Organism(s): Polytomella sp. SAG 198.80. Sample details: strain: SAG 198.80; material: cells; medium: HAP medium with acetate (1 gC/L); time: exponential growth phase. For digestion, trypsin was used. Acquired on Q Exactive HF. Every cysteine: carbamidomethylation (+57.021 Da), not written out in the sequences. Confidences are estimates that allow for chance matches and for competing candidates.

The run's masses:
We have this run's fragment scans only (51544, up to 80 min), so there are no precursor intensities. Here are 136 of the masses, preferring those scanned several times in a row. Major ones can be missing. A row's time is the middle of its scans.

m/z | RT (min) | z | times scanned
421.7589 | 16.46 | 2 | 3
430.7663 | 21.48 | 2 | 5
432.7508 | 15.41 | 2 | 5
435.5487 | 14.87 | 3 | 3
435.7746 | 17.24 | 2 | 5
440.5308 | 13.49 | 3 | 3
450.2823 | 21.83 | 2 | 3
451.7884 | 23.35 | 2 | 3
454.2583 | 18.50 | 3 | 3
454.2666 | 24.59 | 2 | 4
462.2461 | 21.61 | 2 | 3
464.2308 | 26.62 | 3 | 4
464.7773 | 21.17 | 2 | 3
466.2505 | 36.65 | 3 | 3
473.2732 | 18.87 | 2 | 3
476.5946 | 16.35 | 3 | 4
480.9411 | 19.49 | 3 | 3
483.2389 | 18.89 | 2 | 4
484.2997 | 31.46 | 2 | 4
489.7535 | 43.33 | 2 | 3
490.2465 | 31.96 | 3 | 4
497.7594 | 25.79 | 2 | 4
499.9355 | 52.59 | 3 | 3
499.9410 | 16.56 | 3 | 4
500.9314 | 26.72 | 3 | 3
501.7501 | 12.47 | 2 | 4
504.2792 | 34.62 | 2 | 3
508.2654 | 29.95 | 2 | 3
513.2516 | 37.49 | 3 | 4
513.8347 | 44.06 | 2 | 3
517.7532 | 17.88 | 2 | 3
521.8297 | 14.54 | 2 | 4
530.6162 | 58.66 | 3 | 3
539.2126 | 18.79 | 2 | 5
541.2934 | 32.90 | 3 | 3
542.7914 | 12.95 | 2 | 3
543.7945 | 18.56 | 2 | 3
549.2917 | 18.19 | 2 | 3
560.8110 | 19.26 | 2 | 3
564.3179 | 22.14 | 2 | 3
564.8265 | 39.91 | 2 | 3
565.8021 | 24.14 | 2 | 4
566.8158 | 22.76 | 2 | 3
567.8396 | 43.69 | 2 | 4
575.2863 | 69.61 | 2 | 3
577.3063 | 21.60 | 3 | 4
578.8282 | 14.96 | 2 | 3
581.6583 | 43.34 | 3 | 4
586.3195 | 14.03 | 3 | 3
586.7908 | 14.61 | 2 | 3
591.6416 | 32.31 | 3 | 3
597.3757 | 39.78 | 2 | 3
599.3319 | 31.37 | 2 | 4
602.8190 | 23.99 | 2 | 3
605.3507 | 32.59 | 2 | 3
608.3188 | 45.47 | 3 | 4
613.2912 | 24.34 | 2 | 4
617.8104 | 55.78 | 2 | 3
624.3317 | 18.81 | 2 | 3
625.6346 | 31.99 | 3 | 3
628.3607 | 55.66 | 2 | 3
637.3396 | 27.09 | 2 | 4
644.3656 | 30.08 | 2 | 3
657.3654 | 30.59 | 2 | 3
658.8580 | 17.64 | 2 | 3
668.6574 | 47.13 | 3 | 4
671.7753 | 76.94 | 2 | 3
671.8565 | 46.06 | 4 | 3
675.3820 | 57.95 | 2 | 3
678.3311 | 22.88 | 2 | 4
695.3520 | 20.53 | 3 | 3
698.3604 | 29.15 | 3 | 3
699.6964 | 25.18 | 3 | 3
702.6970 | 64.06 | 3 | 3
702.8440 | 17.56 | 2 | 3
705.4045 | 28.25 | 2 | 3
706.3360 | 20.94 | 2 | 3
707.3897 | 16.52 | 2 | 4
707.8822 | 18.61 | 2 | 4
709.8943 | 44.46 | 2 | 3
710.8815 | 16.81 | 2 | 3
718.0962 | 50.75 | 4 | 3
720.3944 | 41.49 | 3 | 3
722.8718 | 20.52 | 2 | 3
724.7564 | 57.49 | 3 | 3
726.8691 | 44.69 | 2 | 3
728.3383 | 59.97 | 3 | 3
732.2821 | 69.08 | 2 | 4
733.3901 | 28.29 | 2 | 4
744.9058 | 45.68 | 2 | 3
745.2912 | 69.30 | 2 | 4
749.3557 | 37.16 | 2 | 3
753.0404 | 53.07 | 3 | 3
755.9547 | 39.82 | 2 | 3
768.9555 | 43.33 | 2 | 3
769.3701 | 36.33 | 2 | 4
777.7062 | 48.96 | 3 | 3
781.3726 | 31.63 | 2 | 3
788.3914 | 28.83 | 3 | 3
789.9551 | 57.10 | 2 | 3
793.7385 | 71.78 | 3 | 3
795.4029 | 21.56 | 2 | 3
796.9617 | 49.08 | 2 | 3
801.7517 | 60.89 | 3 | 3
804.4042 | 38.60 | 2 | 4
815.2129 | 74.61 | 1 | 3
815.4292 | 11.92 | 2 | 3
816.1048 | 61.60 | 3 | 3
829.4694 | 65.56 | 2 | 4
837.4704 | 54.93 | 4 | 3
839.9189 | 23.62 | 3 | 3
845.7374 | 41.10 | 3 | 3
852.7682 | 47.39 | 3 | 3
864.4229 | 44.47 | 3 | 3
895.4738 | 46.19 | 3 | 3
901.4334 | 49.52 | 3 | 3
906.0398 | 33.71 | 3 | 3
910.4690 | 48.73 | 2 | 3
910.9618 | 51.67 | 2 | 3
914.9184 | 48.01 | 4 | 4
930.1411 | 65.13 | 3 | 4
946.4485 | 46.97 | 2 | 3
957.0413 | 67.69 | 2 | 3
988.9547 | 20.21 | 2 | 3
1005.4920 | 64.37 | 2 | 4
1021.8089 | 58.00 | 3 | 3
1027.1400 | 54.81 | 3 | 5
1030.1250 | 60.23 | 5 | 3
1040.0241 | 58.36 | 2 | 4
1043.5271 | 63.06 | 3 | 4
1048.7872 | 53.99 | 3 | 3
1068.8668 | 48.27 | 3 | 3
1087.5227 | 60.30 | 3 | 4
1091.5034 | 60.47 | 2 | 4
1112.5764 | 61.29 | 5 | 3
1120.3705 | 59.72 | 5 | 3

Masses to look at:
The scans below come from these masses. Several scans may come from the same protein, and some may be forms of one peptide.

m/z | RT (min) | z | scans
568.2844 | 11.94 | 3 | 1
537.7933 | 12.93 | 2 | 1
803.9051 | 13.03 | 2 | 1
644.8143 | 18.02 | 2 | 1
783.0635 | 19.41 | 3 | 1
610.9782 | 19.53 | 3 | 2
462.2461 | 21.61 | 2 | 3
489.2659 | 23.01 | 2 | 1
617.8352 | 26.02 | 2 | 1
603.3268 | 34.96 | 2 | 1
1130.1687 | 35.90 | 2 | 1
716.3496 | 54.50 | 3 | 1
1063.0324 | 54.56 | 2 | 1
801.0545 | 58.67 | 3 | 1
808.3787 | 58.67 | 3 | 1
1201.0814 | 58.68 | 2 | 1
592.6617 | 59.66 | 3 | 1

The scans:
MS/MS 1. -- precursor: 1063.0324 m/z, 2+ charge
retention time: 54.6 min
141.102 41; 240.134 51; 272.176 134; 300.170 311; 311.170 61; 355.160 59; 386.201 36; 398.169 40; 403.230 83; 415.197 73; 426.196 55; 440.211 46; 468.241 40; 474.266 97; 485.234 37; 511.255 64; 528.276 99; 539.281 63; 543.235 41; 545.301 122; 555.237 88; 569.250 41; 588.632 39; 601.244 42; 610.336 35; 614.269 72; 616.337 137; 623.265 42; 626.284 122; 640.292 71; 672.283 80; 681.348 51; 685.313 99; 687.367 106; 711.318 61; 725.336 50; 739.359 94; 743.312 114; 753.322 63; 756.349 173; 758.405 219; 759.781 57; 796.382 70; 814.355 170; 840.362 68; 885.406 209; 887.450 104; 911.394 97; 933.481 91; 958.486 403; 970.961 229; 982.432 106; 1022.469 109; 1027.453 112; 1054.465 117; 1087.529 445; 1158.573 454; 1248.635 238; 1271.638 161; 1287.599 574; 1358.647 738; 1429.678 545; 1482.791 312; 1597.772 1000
Ion assignments:
403.230: y4
474.266: y5
545.301: y6
616.337: y7
687.367: y8
758.405: y9
887.450: y10
958.486: y11
1087.529: y12
1158.573: y13
1287.599: y14
1358.647: y15
1429.678: y16
1597.772: y18
300.170: b2
528.276: b4
386.201: y4-NH3
272.176: a2
240.134: int(PAA)
311.170: int(PAAA)
355.160: int(DPAA)
415.197: int(WID)
440.211: int(PAAAE)
Rank 1: LWIDPAAAEAEAEAAAAAAANK [confident]
Protein: DnaJ homolog subfamily C member 2 (PPAR00522_LOCUS4686, A0A7S0USX6, Polytomella parva)

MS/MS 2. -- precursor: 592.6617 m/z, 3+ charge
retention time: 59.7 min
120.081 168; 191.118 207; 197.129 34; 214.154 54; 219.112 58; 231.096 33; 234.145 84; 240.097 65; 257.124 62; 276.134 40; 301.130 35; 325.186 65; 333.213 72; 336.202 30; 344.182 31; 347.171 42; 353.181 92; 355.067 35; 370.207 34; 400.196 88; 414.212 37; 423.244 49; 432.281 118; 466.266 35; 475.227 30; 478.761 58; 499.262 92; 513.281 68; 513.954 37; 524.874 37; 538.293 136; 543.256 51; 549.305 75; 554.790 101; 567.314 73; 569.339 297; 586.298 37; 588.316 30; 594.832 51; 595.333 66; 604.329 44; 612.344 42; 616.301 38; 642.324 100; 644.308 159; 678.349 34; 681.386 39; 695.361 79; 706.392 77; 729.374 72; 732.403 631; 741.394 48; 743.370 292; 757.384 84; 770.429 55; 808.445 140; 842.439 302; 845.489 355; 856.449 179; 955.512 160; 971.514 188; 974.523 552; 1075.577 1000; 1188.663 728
Ion assignments:
234.145: y2
333.213: y3
432.281: y4
569.339: y5
732.403: y6
845.489: y7
423.244: y7 2+
974.523: y8
1075.577: y9
538.293: y9 2+
1188.663: y10
594.832: y10 2+
219.112: b2
347.171: b3
475.227: b4
588.316: b5
478.761: y8-H2O 2+
706.392: y12-H2O 2+
770.429: y13-H2O 2+
191.118: a2
231.096: int(TE)
257.124: int(QQ)
276.134: int(FQ)
301.130: int(YH)
336.202: int(HVV)
344.182: int(LTE)
370.207: int(QQI)
400.196: int(YHV)
414.212: int(IYH)
499.262: int(YHVV)
513.281: int(IYHV)
543.256: int(EIYH)
120.081: immonium F
595.333: y10 2+ iso1
Rank 1: AFQQILTEIYHVVSK [confident]
Protein: Uncharacterized protein (PPAR00522_LOCUS6464, A0A7S0YH17, Polytomella parva)

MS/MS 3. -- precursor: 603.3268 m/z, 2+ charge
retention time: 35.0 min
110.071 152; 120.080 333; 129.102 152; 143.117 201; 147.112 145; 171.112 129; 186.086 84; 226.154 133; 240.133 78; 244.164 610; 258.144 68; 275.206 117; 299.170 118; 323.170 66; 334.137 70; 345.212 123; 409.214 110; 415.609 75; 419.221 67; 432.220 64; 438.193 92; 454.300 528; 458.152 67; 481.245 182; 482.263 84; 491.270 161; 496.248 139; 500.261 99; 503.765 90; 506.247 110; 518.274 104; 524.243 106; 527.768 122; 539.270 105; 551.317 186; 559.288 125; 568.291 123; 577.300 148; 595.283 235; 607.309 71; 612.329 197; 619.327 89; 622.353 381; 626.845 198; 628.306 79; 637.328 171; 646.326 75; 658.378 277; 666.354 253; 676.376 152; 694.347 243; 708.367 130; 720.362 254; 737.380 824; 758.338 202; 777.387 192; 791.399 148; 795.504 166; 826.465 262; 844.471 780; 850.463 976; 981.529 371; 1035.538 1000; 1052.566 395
Ion assignments:
147.112: y1
244.164: y2
345.212: y3
646.326: y6
1035.538: y9
518.274: y9 2+
171.112: b2
129.102: y1-H2O
226.154: y2-H2O
628.306: y6-H2O
559.288: y10-NH3 2+
143.117: a2
120.080: immonium F
Rank 1: AVNKFPM(+15.99)GTPK [unlikely]
Protein: DnaJ homolog subfamily C member 2 (PPAR00522_LOCUS4686, A0A7S0USX6, Polytomella parva), if the peptide is right

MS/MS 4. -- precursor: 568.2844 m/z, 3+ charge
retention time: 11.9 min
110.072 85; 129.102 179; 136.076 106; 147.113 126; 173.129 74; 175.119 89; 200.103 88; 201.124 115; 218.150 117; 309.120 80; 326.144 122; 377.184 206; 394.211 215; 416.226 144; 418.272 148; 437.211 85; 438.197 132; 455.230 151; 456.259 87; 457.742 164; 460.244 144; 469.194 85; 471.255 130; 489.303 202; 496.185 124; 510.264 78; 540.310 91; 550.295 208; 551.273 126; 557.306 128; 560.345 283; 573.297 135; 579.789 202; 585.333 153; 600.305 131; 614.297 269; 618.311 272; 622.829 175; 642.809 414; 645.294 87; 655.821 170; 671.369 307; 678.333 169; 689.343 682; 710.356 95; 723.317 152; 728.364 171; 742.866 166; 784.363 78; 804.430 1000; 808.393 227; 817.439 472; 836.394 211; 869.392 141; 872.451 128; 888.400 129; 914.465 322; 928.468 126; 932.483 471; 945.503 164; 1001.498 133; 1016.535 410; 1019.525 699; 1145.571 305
Ion assignments:
147.113: y1
218.150: y2
618.311: y6
689.343: y7
817.439: y8
945.503: y9
1016.535: y10
1145.571: y11
573.297: y11 2+
622.829: y12 2+
200.103: b2
642.809: b12 2+
129.102: y1-H2O
201.124: y2-NH3
600.305: y6-H2O
928.468: y9-NH3
742.866: y14-H2O 2+
Rank 1: AQEEVEAQKAAEEAAK as its M+1 isotope [confident]
Protein: DnaJ homolog subfamily C member 2 (PPAR00522_LOCUS4686, A0A7S0USX6, Polytomella parva)

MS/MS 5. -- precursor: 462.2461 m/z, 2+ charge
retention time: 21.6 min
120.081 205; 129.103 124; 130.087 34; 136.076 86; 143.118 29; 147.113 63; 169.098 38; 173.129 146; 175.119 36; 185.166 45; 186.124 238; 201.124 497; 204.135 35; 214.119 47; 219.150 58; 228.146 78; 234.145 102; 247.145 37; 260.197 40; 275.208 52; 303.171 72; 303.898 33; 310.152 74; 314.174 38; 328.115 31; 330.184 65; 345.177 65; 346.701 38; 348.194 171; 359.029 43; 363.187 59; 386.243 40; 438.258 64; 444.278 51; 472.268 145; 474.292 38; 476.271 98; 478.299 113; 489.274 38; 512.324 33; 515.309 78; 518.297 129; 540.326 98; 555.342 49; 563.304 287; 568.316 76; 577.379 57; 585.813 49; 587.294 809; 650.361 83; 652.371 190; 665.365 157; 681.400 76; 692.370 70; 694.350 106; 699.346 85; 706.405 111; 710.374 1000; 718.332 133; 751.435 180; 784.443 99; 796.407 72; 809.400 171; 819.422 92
Ion assignments:
147.113: y1
234.145: y2
363.187: y3
476.271: y4
563.304: y5
710.374: y6
214.119: b2
129.103: y1-H2O
130.087: y1-NH3
345.177: y3-H2O
692.370: y6-H2O
186.124: a2
330.184: int(FSL-H2O)
348.194: int(FSL)
120.081: immonium F
Rank 1: NVFSLESK [confident]
Protein: Uncharacterized protein (PPAR00522_LOCUS6464, A0A7S0YH17, Polytomella parva)

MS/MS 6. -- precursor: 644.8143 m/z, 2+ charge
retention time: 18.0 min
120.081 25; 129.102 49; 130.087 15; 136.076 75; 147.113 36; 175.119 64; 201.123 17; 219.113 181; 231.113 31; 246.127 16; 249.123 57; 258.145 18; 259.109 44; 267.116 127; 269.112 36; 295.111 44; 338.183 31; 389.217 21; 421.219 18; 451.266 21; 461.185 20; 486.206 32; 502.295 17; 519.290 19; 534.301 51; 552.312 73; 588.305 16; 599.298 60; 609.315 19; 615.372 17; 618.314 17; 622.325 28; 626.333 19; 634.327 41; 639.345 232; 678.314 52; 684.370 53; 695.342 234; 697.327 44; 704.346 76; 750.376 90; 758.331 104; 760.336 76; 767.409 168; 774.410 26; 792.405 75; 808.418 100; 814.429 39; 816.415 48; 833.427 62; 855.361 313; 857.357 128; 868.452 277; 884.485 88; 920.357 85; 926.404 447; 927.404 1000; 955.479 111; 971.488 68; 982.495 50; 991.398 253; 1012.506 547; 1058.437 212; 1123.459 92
Ion assignments:
175.119: y1
451.266: y3
552.312: y4
639.345: y5
767.409: y6
868.452: y7
955.479: y8
1012.506: y9
534.301: y4-H2O
622.325: y5-NH3
750.376: y6-NH3
259.109: b2-H2O
249.123: a2
120.081: immonium F
136.076: immonium Y
Rank 1: EFGSTQSTYLR [confident]
Protein: DNA-directed RNA polymerase (PPAR00522_LOCUS6298, A0A6U0UTK4, Polytomella parva)

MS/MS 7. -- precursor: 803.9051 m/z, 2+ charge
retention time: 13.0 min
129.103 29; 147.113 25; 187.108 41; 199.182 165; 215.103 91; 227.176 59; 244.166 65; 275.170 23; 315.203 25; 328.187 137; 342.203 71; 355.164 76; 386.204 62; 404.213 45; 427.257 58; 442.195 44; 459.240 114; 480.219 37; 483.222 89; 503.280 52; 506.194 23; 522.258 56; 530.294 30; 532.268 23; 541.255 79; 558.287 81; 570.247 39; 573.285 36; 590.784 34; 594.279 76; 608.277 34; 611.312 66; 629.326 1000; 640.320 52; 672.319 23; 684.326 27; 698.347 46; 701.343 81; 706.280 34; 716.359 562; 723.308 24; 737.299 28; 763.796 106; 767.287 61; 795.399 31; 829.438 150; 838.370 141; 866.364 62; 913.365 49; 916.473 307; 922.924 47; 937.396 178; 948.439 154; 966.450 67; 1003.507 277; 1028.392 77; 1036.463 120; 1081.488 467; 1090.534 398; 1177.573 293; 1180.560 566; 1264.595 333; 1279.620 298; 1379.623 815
Ion assignments:
147.113: y1
244.166: y2
315.203: y3
573.285: y5
701.343: y6
966.450: y8
1081.488: y9
541.255: y9 2+
1180.560: y10
590.784: y10 2+
1279.620: y11
640.320: y11 2+
215.103: b2
328.187: b3
427.257: b4
129.103: y1-H2O
684.326: y6-NH3
948.439: y8-H2O
187.108: a2
795.399: prec-NH3 2+
480.219: int(VDQH)
Rank 1: DVIVVDQHQEEAPK [confident]
Protein: Uncharacterized protein (PPAR00522_LOCUS6464, A0A7S0YH17, Polytomella parva)
Apparently also in the isolation window: LIDSSSSSLSPQEQK (2+, m/z 803.40): b2 227.176, y2 275.170, b3 342.203, y3 404.213, y5 629.326, y6 716.359, y7 829.438, y8 916.473, y9 1003.507, y10 1090.534, y11 1177.573, y12 1264.595, y13 1379.623

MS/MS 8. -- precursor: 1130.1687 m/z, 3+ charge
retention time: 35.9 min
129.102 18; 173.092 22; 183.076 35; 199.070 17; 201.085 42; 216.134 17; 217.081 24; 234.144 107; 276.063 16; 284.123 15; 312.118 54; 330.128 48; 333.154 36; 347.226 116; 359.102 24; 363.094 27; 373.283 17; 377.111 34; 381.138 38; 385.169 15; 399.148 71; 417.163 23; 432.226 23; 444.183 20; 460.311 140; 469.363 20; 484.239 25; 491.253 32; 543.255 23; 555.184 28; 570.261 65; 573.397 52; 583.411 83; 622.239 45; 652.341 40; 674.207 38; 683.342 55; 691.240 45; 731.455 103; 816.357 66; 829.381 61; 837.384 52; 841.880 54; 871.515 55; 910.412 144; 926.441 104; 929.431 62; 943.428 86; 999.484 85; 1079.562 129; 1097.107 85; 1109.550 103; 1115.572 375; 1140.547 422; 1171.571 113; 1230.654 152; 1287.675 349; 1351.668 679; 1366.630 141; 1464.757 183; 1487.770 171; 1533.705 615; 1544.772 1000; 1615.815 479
Ion assignments: nothing assigned
Rank 1: not identified

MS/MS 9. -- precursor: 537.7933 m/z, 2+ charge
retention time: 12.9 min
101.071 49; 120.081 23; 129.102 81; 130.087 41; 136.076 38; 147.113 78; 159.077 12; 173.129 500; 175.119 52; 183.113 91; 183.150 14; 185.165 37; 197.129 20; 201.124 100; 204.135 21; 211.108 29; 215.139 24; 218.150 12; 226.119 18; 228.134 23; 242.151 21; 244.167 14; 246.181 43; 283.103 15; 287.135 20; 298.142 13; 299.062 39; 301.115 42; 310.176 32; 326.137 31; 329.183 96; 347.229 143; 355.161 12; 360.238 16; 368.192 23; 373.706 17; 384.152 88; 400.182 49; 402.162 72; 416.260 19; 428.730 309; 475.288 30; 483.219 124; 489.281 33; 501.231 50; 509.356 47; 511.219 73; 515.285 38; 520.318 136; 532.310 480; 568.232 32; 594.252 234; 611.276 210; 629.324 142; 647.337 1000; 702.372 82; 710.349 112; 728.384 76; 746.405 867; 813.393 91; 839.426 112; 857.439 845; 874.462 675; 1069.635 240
Ion assignments:
147.113: y1
246.181: y2
347.229: y3
475.288: y4
532.310: y5
647.337: y6
746.405: y7
373.706: y7 2+
874.462: y8
201.124: b2
329.183: b3
129.102: y1-H2O
130.087: y1-NH3
515.285: y5-NH3
629.324: y6-H2O
857.439: y8-NH3
428.730: y8-H2O 2+
183.113: b2-H2O
710.349: b7-H2O
173.129: a2
228.134: int(QV)
242.151: int(IQ)
287.135: int(GQT)
301.115: int(DGQ)
400.182: int(QVDG)
402.162: int(DGQT)
101.071: immonium Q
Rank 1: SIQVDGQTVK [confident]
Protein: Uncharacterized protein (PPAR00522_LOCUS6464, A0A7S0YH17, Polytomella parva)

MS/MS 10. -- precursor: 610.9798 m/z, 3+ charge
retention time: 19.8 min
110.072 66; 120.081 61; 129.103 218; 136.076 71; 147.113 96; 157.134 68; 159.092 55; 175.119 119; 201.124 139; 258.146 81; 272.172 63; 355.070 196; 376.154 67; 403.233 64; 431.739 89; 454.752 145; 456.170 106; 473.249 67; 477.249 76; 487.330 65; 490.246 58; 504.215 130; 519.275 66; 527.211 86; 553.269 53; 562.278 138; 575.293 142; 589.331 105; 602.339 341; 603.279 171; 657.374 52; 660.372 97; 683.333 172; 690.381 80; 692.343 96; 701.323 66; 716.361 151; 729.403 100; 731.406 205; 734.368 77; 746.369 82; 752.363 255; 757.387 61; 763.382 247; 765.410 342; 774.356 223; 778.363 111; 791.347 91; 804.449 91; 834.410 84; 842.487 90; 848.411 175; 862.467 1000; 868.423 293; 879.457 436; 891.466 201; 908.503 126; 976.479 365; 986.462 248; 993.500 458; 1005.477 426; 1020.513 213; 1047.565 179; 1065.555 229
Ion assignments:
147.113: y1
487.330: y4
765.410: y6
862.467: y7
431.739: y7 2+
683.333: b7
868.423: b9
129.103: y1-H2O
473.249: y8-H2O 2+
834.410: b16-NH3 2+
376.154: int(PYD)
456.170: int(PDAGD)
527.211: int(PDAGDA)
603.279: int(PYDQV)
716.361: int(PYDQVL)
136.076: immonium Y
Rank 1: KVPDAGDANTPYDQVLK [probable]
Protein: DnaJ homolog subfamily C member 2 (PPAR00522_LOCUS4686, A0A7S0USX6, Polytomella parva)

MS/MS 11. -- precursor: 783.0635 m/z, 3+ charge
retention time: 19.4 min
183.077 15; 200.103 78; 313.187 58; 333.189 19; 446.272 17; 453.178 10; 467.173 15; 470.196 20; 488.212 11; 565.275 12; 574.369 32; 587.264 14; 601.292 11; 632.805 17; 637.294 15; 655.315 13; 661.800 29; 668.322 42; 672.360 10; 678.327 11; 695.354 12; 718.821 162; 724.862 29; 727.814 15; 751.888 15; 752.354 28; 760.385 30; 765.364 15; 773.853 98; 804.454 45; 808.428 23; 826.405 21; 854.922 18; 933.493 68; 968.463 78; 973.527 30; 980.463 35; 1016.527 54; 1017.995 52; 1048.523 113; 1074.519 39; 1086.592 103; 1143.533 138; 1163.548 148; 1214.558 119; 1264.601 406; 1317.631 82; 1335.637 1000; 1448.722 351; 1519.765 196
Ion assignments:
333.189: y3
446.272: y4
574.369: y5
804.454: y7
933.493: y8
1048.523: y9
1163.548: y10
1264.601: y11
632.805: y11 2+
1335.637: y12
668.322: y12 2+
1448.722: y13
724.862: y13 2+
1519.765: y14
760.385: y14 2+
968.463: y19 2+
1017.995: y20 2+
200.103: b2
313.187: b3
1317.631: y12-H2O
183.077: b2-NH3
Rank 1: AQLVGGNSTAIATDDETEKIASR [confident]
Protein: DnaJ homolog subfamily C member 2 (PPAR00522_LOCUS4686, A0A7S0USX6, Polytomella parva)

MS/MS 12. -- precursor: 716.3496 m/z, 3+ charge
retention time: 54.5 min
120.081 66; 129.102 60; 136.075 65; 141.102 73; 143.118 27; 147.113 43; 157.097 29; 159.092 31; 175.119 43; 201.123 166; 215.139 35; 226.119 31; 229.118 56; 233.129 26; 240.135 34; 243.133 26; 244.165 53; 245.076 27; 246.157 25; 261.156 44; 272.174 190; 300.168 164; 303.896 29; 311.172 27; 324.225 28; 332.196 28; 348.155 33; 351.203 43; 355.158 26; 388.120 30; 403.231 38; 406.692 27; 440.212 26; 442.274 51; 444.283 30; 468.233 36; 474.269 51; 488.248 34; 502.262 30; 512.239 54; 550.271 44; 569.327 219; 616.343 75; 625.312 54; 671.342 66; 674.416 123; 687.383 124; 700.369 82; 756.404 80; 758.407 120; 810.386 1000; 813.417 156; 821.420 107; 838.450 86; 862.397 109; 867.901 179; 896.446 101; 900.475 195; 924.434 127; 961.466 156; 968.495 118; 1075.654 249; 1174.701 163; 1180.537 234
Against scan 1, this peptide measures about 21.98 Da heavier. Recurring here: that scan's b2, y4, y5, y7, y8 and y9.
Ion assignments:
147.113: y1
261.156: y2
332.196: y3
403.231: y4
474.269: y5
616.343: y7
687.383: y8
758.407: y9
810.386: y18 2+
867.901: y19 2+
924.434: y20 2+
300.168: b2
838.450: b8
129.102: y1-H2O
272.174: a2
201.123: int(ID-CO)
229.118: int(ID)
240.135: int(PAA)
311.172: int(PAAA)
440.212: int(PAAAE)
159.092: immonium W
Rank 1: LWIDPAAAEAEAEAAAAAAANK with a sodium ion in place of a proton (+21.982 Da); the site is not settled [probable]
Protein: DnaJ homolog subfamily C member 2 (PPAR00522_LOCUS4686, A0A7S0USX6, Polytomella parva)

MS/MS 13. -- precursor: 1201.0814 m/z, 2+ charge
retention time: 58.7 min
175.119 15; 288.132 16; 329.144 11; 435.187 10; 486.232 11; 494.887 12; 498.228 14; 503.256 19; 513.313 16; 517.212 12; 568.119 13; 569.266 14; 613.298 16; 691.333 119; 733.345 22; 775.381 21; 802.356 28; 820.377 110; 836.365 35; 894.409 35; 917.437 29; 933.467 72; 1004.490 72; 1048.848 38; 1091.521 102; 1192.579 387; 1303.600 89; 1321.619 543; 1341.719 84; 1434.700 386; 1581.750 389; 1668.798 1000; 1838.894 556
Ion assignments:
175.119: y1
503.256: y4
691.333: y6
933.467: y8
1004.490: y9
1091.521: y10
1192.579: y11
1321.619: y12
1434.700: y13
1668.798: y15
1838.894: y17
435.187: b4
733.345: b7
820.377: b8
1581.750: b15
486.232: y4-NH3
802.356: y7-H2O
1303.600: y12-H2O
288.132: b3-H2O
329.144: int(AEQ)
Rank 1: FSAEQGLSFIETSALESTNVDR [confident]
Protein: Uncharacterized protein (PPAR00522_LOCUS6464, A0A7S0YH17, Polytomella parva)

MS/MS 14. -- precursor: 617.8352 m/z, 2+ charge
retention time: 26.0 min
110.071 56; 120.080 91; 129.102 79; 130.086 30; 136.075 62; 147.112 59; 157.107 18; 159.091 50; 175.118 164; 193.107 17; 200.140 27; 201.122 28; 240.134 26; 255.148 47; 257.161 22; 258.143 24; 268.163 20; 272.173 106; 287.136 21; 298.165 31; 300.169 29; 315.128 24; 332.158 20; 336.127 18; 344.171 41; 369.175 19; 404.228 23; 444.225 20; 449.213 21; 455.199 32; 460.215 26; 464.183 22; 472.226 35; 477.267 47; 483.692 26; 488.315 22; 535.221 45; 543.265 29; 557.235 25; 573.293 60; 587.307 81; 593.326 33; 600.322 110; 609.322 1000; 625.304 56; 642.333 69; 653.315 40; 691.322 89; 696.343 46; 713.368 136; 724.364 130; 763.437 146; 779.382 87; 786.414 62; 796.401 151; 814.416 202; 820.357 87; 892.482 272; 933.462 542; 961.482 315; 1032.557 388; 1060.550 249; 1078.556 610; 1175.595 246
Ion assignments:
175.118: y1
763.437: y7
892.482: y8
1078.556: y9
472.226: b3
543.265: b4
642.333: b5
713.368: b6
814.416: b7
961.482: b8
1060.550: b9
157.107: y1-H2O
257.161: y2-NH3
404.228: y3-NH3
455.199: b3-NH3
625.304: b5-NH3
696.343: b6-NH3
796.401: b7-H2O
1032.557: a9
609.322: prec-NH3 2+
120.080: immonium F
159.091: immonium W
Rank 1: RWEAVATFVR [confident]
Protein: DnaJ homolog subfamily C member 2 (PPAR00522_LOCUS4686, A0A7S0USX6, Polytomella parva)

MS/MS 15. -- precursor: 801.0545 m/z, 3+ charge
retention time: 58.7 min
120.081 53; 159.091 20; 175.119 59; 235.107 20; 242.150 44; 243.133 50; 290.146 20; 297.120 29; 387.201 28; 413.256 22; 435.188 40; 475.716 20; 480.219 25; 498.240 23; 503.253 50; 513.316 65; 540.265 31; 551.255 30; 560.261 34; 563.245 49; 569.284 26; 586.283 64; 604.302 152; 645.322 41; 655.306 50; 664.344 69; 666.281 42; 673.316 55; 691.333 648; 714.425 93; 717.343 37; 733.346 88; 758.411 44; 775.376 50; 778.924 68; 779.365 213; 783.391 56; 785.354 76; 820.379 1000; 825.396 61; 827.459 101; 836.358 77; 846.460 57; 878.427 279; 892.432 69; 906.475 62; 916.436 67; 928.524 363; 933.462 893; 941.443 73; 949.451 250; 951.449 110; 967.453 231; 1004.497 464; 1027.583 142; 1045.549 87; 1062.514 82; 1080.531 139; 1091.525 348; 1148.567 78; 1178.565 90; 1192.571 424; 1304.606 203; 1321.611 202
Same neutral mass as scan 13, at another charge and at about the same time. Recurring here: scan 13's y1, y4, y6, y8, y9, y10, y11 and y12.
Ion assignments:
175.119: y1
290.146: y2
503.253: y4
604.302: y5
691.333: y6
933.462: y8
1004.497: y9
1091.525: y10
1192.571: y11
1321.611: y12
235.107: b2
435.188: b4
563.245: b5
733.346: b7
820.379: b8
967.453: b9
1080.531: b10
586.283: y5-H2O
673.316: y6-H2O
916.436: y8-NH3
1304.606: y12-NH3
949.451: b9-H2O
1062.514: b10-H2O
243.133: int(IE)
120.081: immonium F
Rank 1: FSAEQGLSFIETSALESTNVDR [confident]
Protein: Uncharacterized protein (PPAR00522_LOCUS6464, A0A7S0YH17, Polytomella parva)

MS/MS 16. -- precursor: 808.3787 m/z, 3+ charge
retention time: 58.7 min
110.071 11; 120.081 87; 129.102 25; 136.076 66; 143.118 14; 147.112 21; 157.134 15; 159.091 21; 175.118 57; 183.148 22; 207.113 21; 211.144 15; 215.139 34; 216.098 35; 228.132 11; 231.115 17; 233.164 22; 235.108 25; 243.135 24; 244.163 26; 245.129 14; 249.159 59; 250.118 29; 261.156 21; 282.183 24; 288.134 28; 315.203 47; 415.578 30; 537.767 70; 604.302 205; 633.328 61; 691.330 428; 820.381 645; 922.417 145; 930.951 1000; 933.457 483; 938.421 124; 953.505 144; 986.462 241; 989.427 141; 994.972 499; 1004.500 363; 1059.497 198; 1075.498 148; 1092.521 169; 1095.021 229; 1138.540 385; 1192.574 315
Compared with scan 13, this peptide measures about 21.97 Da heavier. Shared peaks include scan 13's b8, y1, y6, y8, y9 and y11.
Ion assignments:
175.118: y1
604.302: y5
691.330: y6
933.457: y8
1004.500: y9
1192.574: y11
930.951: y17 2+
994.972: y18 2+
1059.497: y19 2+
1095.021: y20 2+
1138.540: y21 2+
235.108: b2
820.381: b8
986.462: y18-NH3 2+
288.134: b3-H2O
207.113: a2
215.139: int(LE-CO)
216.098: int(TN)
243.135: int(LE)
120.081: immonium F
Rank 1: FSAEQGLSFIETSALESTNVDR and a sodium ion in place of a proton (+21.982 Da), position not fixed by the fragments [probable]
Protein: Uncharacterized protein (PPAR00522_LOCUS6464, A0A7S0YH17, Polytomella parva)

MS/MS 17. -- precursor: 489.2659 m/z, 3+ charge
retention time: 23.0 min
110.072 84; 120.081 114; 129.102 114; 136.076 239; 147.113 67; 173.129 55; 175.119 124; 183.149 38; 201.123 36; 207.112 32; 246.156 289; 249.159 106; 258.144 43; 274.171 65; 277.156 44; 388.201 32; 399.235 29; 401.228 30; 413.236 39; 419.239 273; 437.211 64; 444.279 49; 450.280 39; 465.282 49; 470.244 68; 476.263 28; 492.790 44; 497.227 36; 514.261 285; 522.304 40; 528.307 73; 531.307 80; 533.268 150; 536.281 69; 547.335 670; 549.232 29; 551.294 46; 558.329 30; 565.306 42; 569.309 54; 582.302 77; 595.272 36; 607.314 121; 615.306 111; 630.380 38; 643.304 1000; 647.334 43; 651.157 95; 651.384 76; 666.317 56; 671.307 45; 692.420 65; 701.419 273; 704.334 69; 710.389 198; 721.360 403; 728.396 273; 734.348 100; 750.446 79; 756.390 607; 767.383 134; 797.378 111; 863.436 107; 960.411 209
Ion assignments:
147.113: y1
450.280: y3
547.335: y4
274.171: y4 2+
399.235: b3
514.261: b4
643.304: b5
756.390: b6
129.102: y1-H2O
615.306: a5
728.396: a6
249.159: int(LY-CO)
277.156: int(LY)
401.228: int(PFR)
120.081: immonium F
136.076: immonium Y
Rank 1: RLEDELYPFRK [confident]
Protein: Uncharacterized protein (PPAR00522_LOCUS15122, A0A7S0YPC4, Polytomella parva)

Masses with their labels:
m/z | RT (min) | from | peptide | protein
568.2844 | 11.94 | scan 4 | AQEEVEAQKAAEEAAK as its M+1 isotope | DnaJ homolog subfamily C member 2 (A0A7S0USX6)
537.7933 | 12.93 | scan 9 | SIQVDGQTVK | Uncharacterized protein (A0A7S0YH17)
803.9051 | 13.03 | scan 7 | DVIVVDQHQEEAPK | Uncharacterized protein (A0A7S0YH17)
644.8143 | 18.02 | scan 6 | EFGSTQSTYLR | DNA-directed RNA polymerase (A0A6U0UTK4)
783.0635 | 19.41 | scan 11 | AQLVGGNSTAIATDDETEKIASR | DnaJ homolog subfamily C member 2 (A0A7S0USX6)
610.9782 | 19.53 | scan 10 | KVPDAGDANTPYDQVLK | DnaJ homolog subfamily C member 2 (A0A7S0USX6)
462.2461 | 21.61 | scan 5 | NVFSLESK | Uncharacterized protein (A0A7S0YH17)
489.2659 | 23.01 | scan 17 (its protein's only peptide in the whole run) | RLEDELYPFRK | Uncharacterized protein (A0A7S0YPC4) (rests on one peptide)
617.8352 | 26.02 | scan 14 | RWEAVATFVR | DnaJ homolog subfamily C member 2 (A0A7S0USX6)
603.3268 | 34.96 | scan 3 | AVNKFPM(+15.99)GTPK (only a guess) | DnaJ homolog subfamily C member 2 (A0A7S0USX6), if the peptide is right
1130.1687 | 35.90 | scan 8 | not assigned | -
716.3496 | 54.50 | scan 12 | LWIDPAAAEAEAEAAAAAAANK with a sodium ion in place of a proton (+21.982 Da) (unlocalised) | DnaJ homolog subfamily C member 2 (A0A7S0USX6)
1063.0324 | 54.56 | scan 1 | LWIDPAAAEAEAEAAAAAAANK | DnaJ homolog subfamily C member 2 (A0A7S0USX6)
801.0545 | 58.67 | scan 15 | FSAEQGLSFIETSALESTNVDR | Uncharacterized protein (A0A7S0YH17)
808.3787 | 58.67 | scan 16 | FSAEQGLSFIETSALESTNVDR, carrying a sodium ion in place of a proton (+21.982 Da) at an undetermined site | Uncharacterized protein (A0A7S0YH17)
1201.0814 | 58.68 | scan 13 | FSAEQGLSFIETSALESTNVDR | Uncharacterized protein (A0A7S0YH17)
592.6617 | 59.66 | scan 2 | AFQQILTEIYHVVSK | Uncharacterized protein (A0A7S0YH17)

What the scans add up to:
- Scans 1, 4, 10, 11, 12 and 14: 5 peptides of DnaJ homolog subfamily C member 2 (PPAR00522_LOCUS4686, A0A7S0USX6, Polytomella parva). These scans cover residues 57-78, 227-243, 335-350, 384-406 and 502-511 of its 717 residues. Scan 3 may belong here too.
- Scans 2, 5, 7, 9, 13, 15 and 16: 5 peptides of Uncharacterized protein (PPAR00522_LOCUS6464, A0A7S0YH17, Polytomella parva). These scans cover residues 35-42, 53-62, 143-179 and 196-209 of its 215 residues.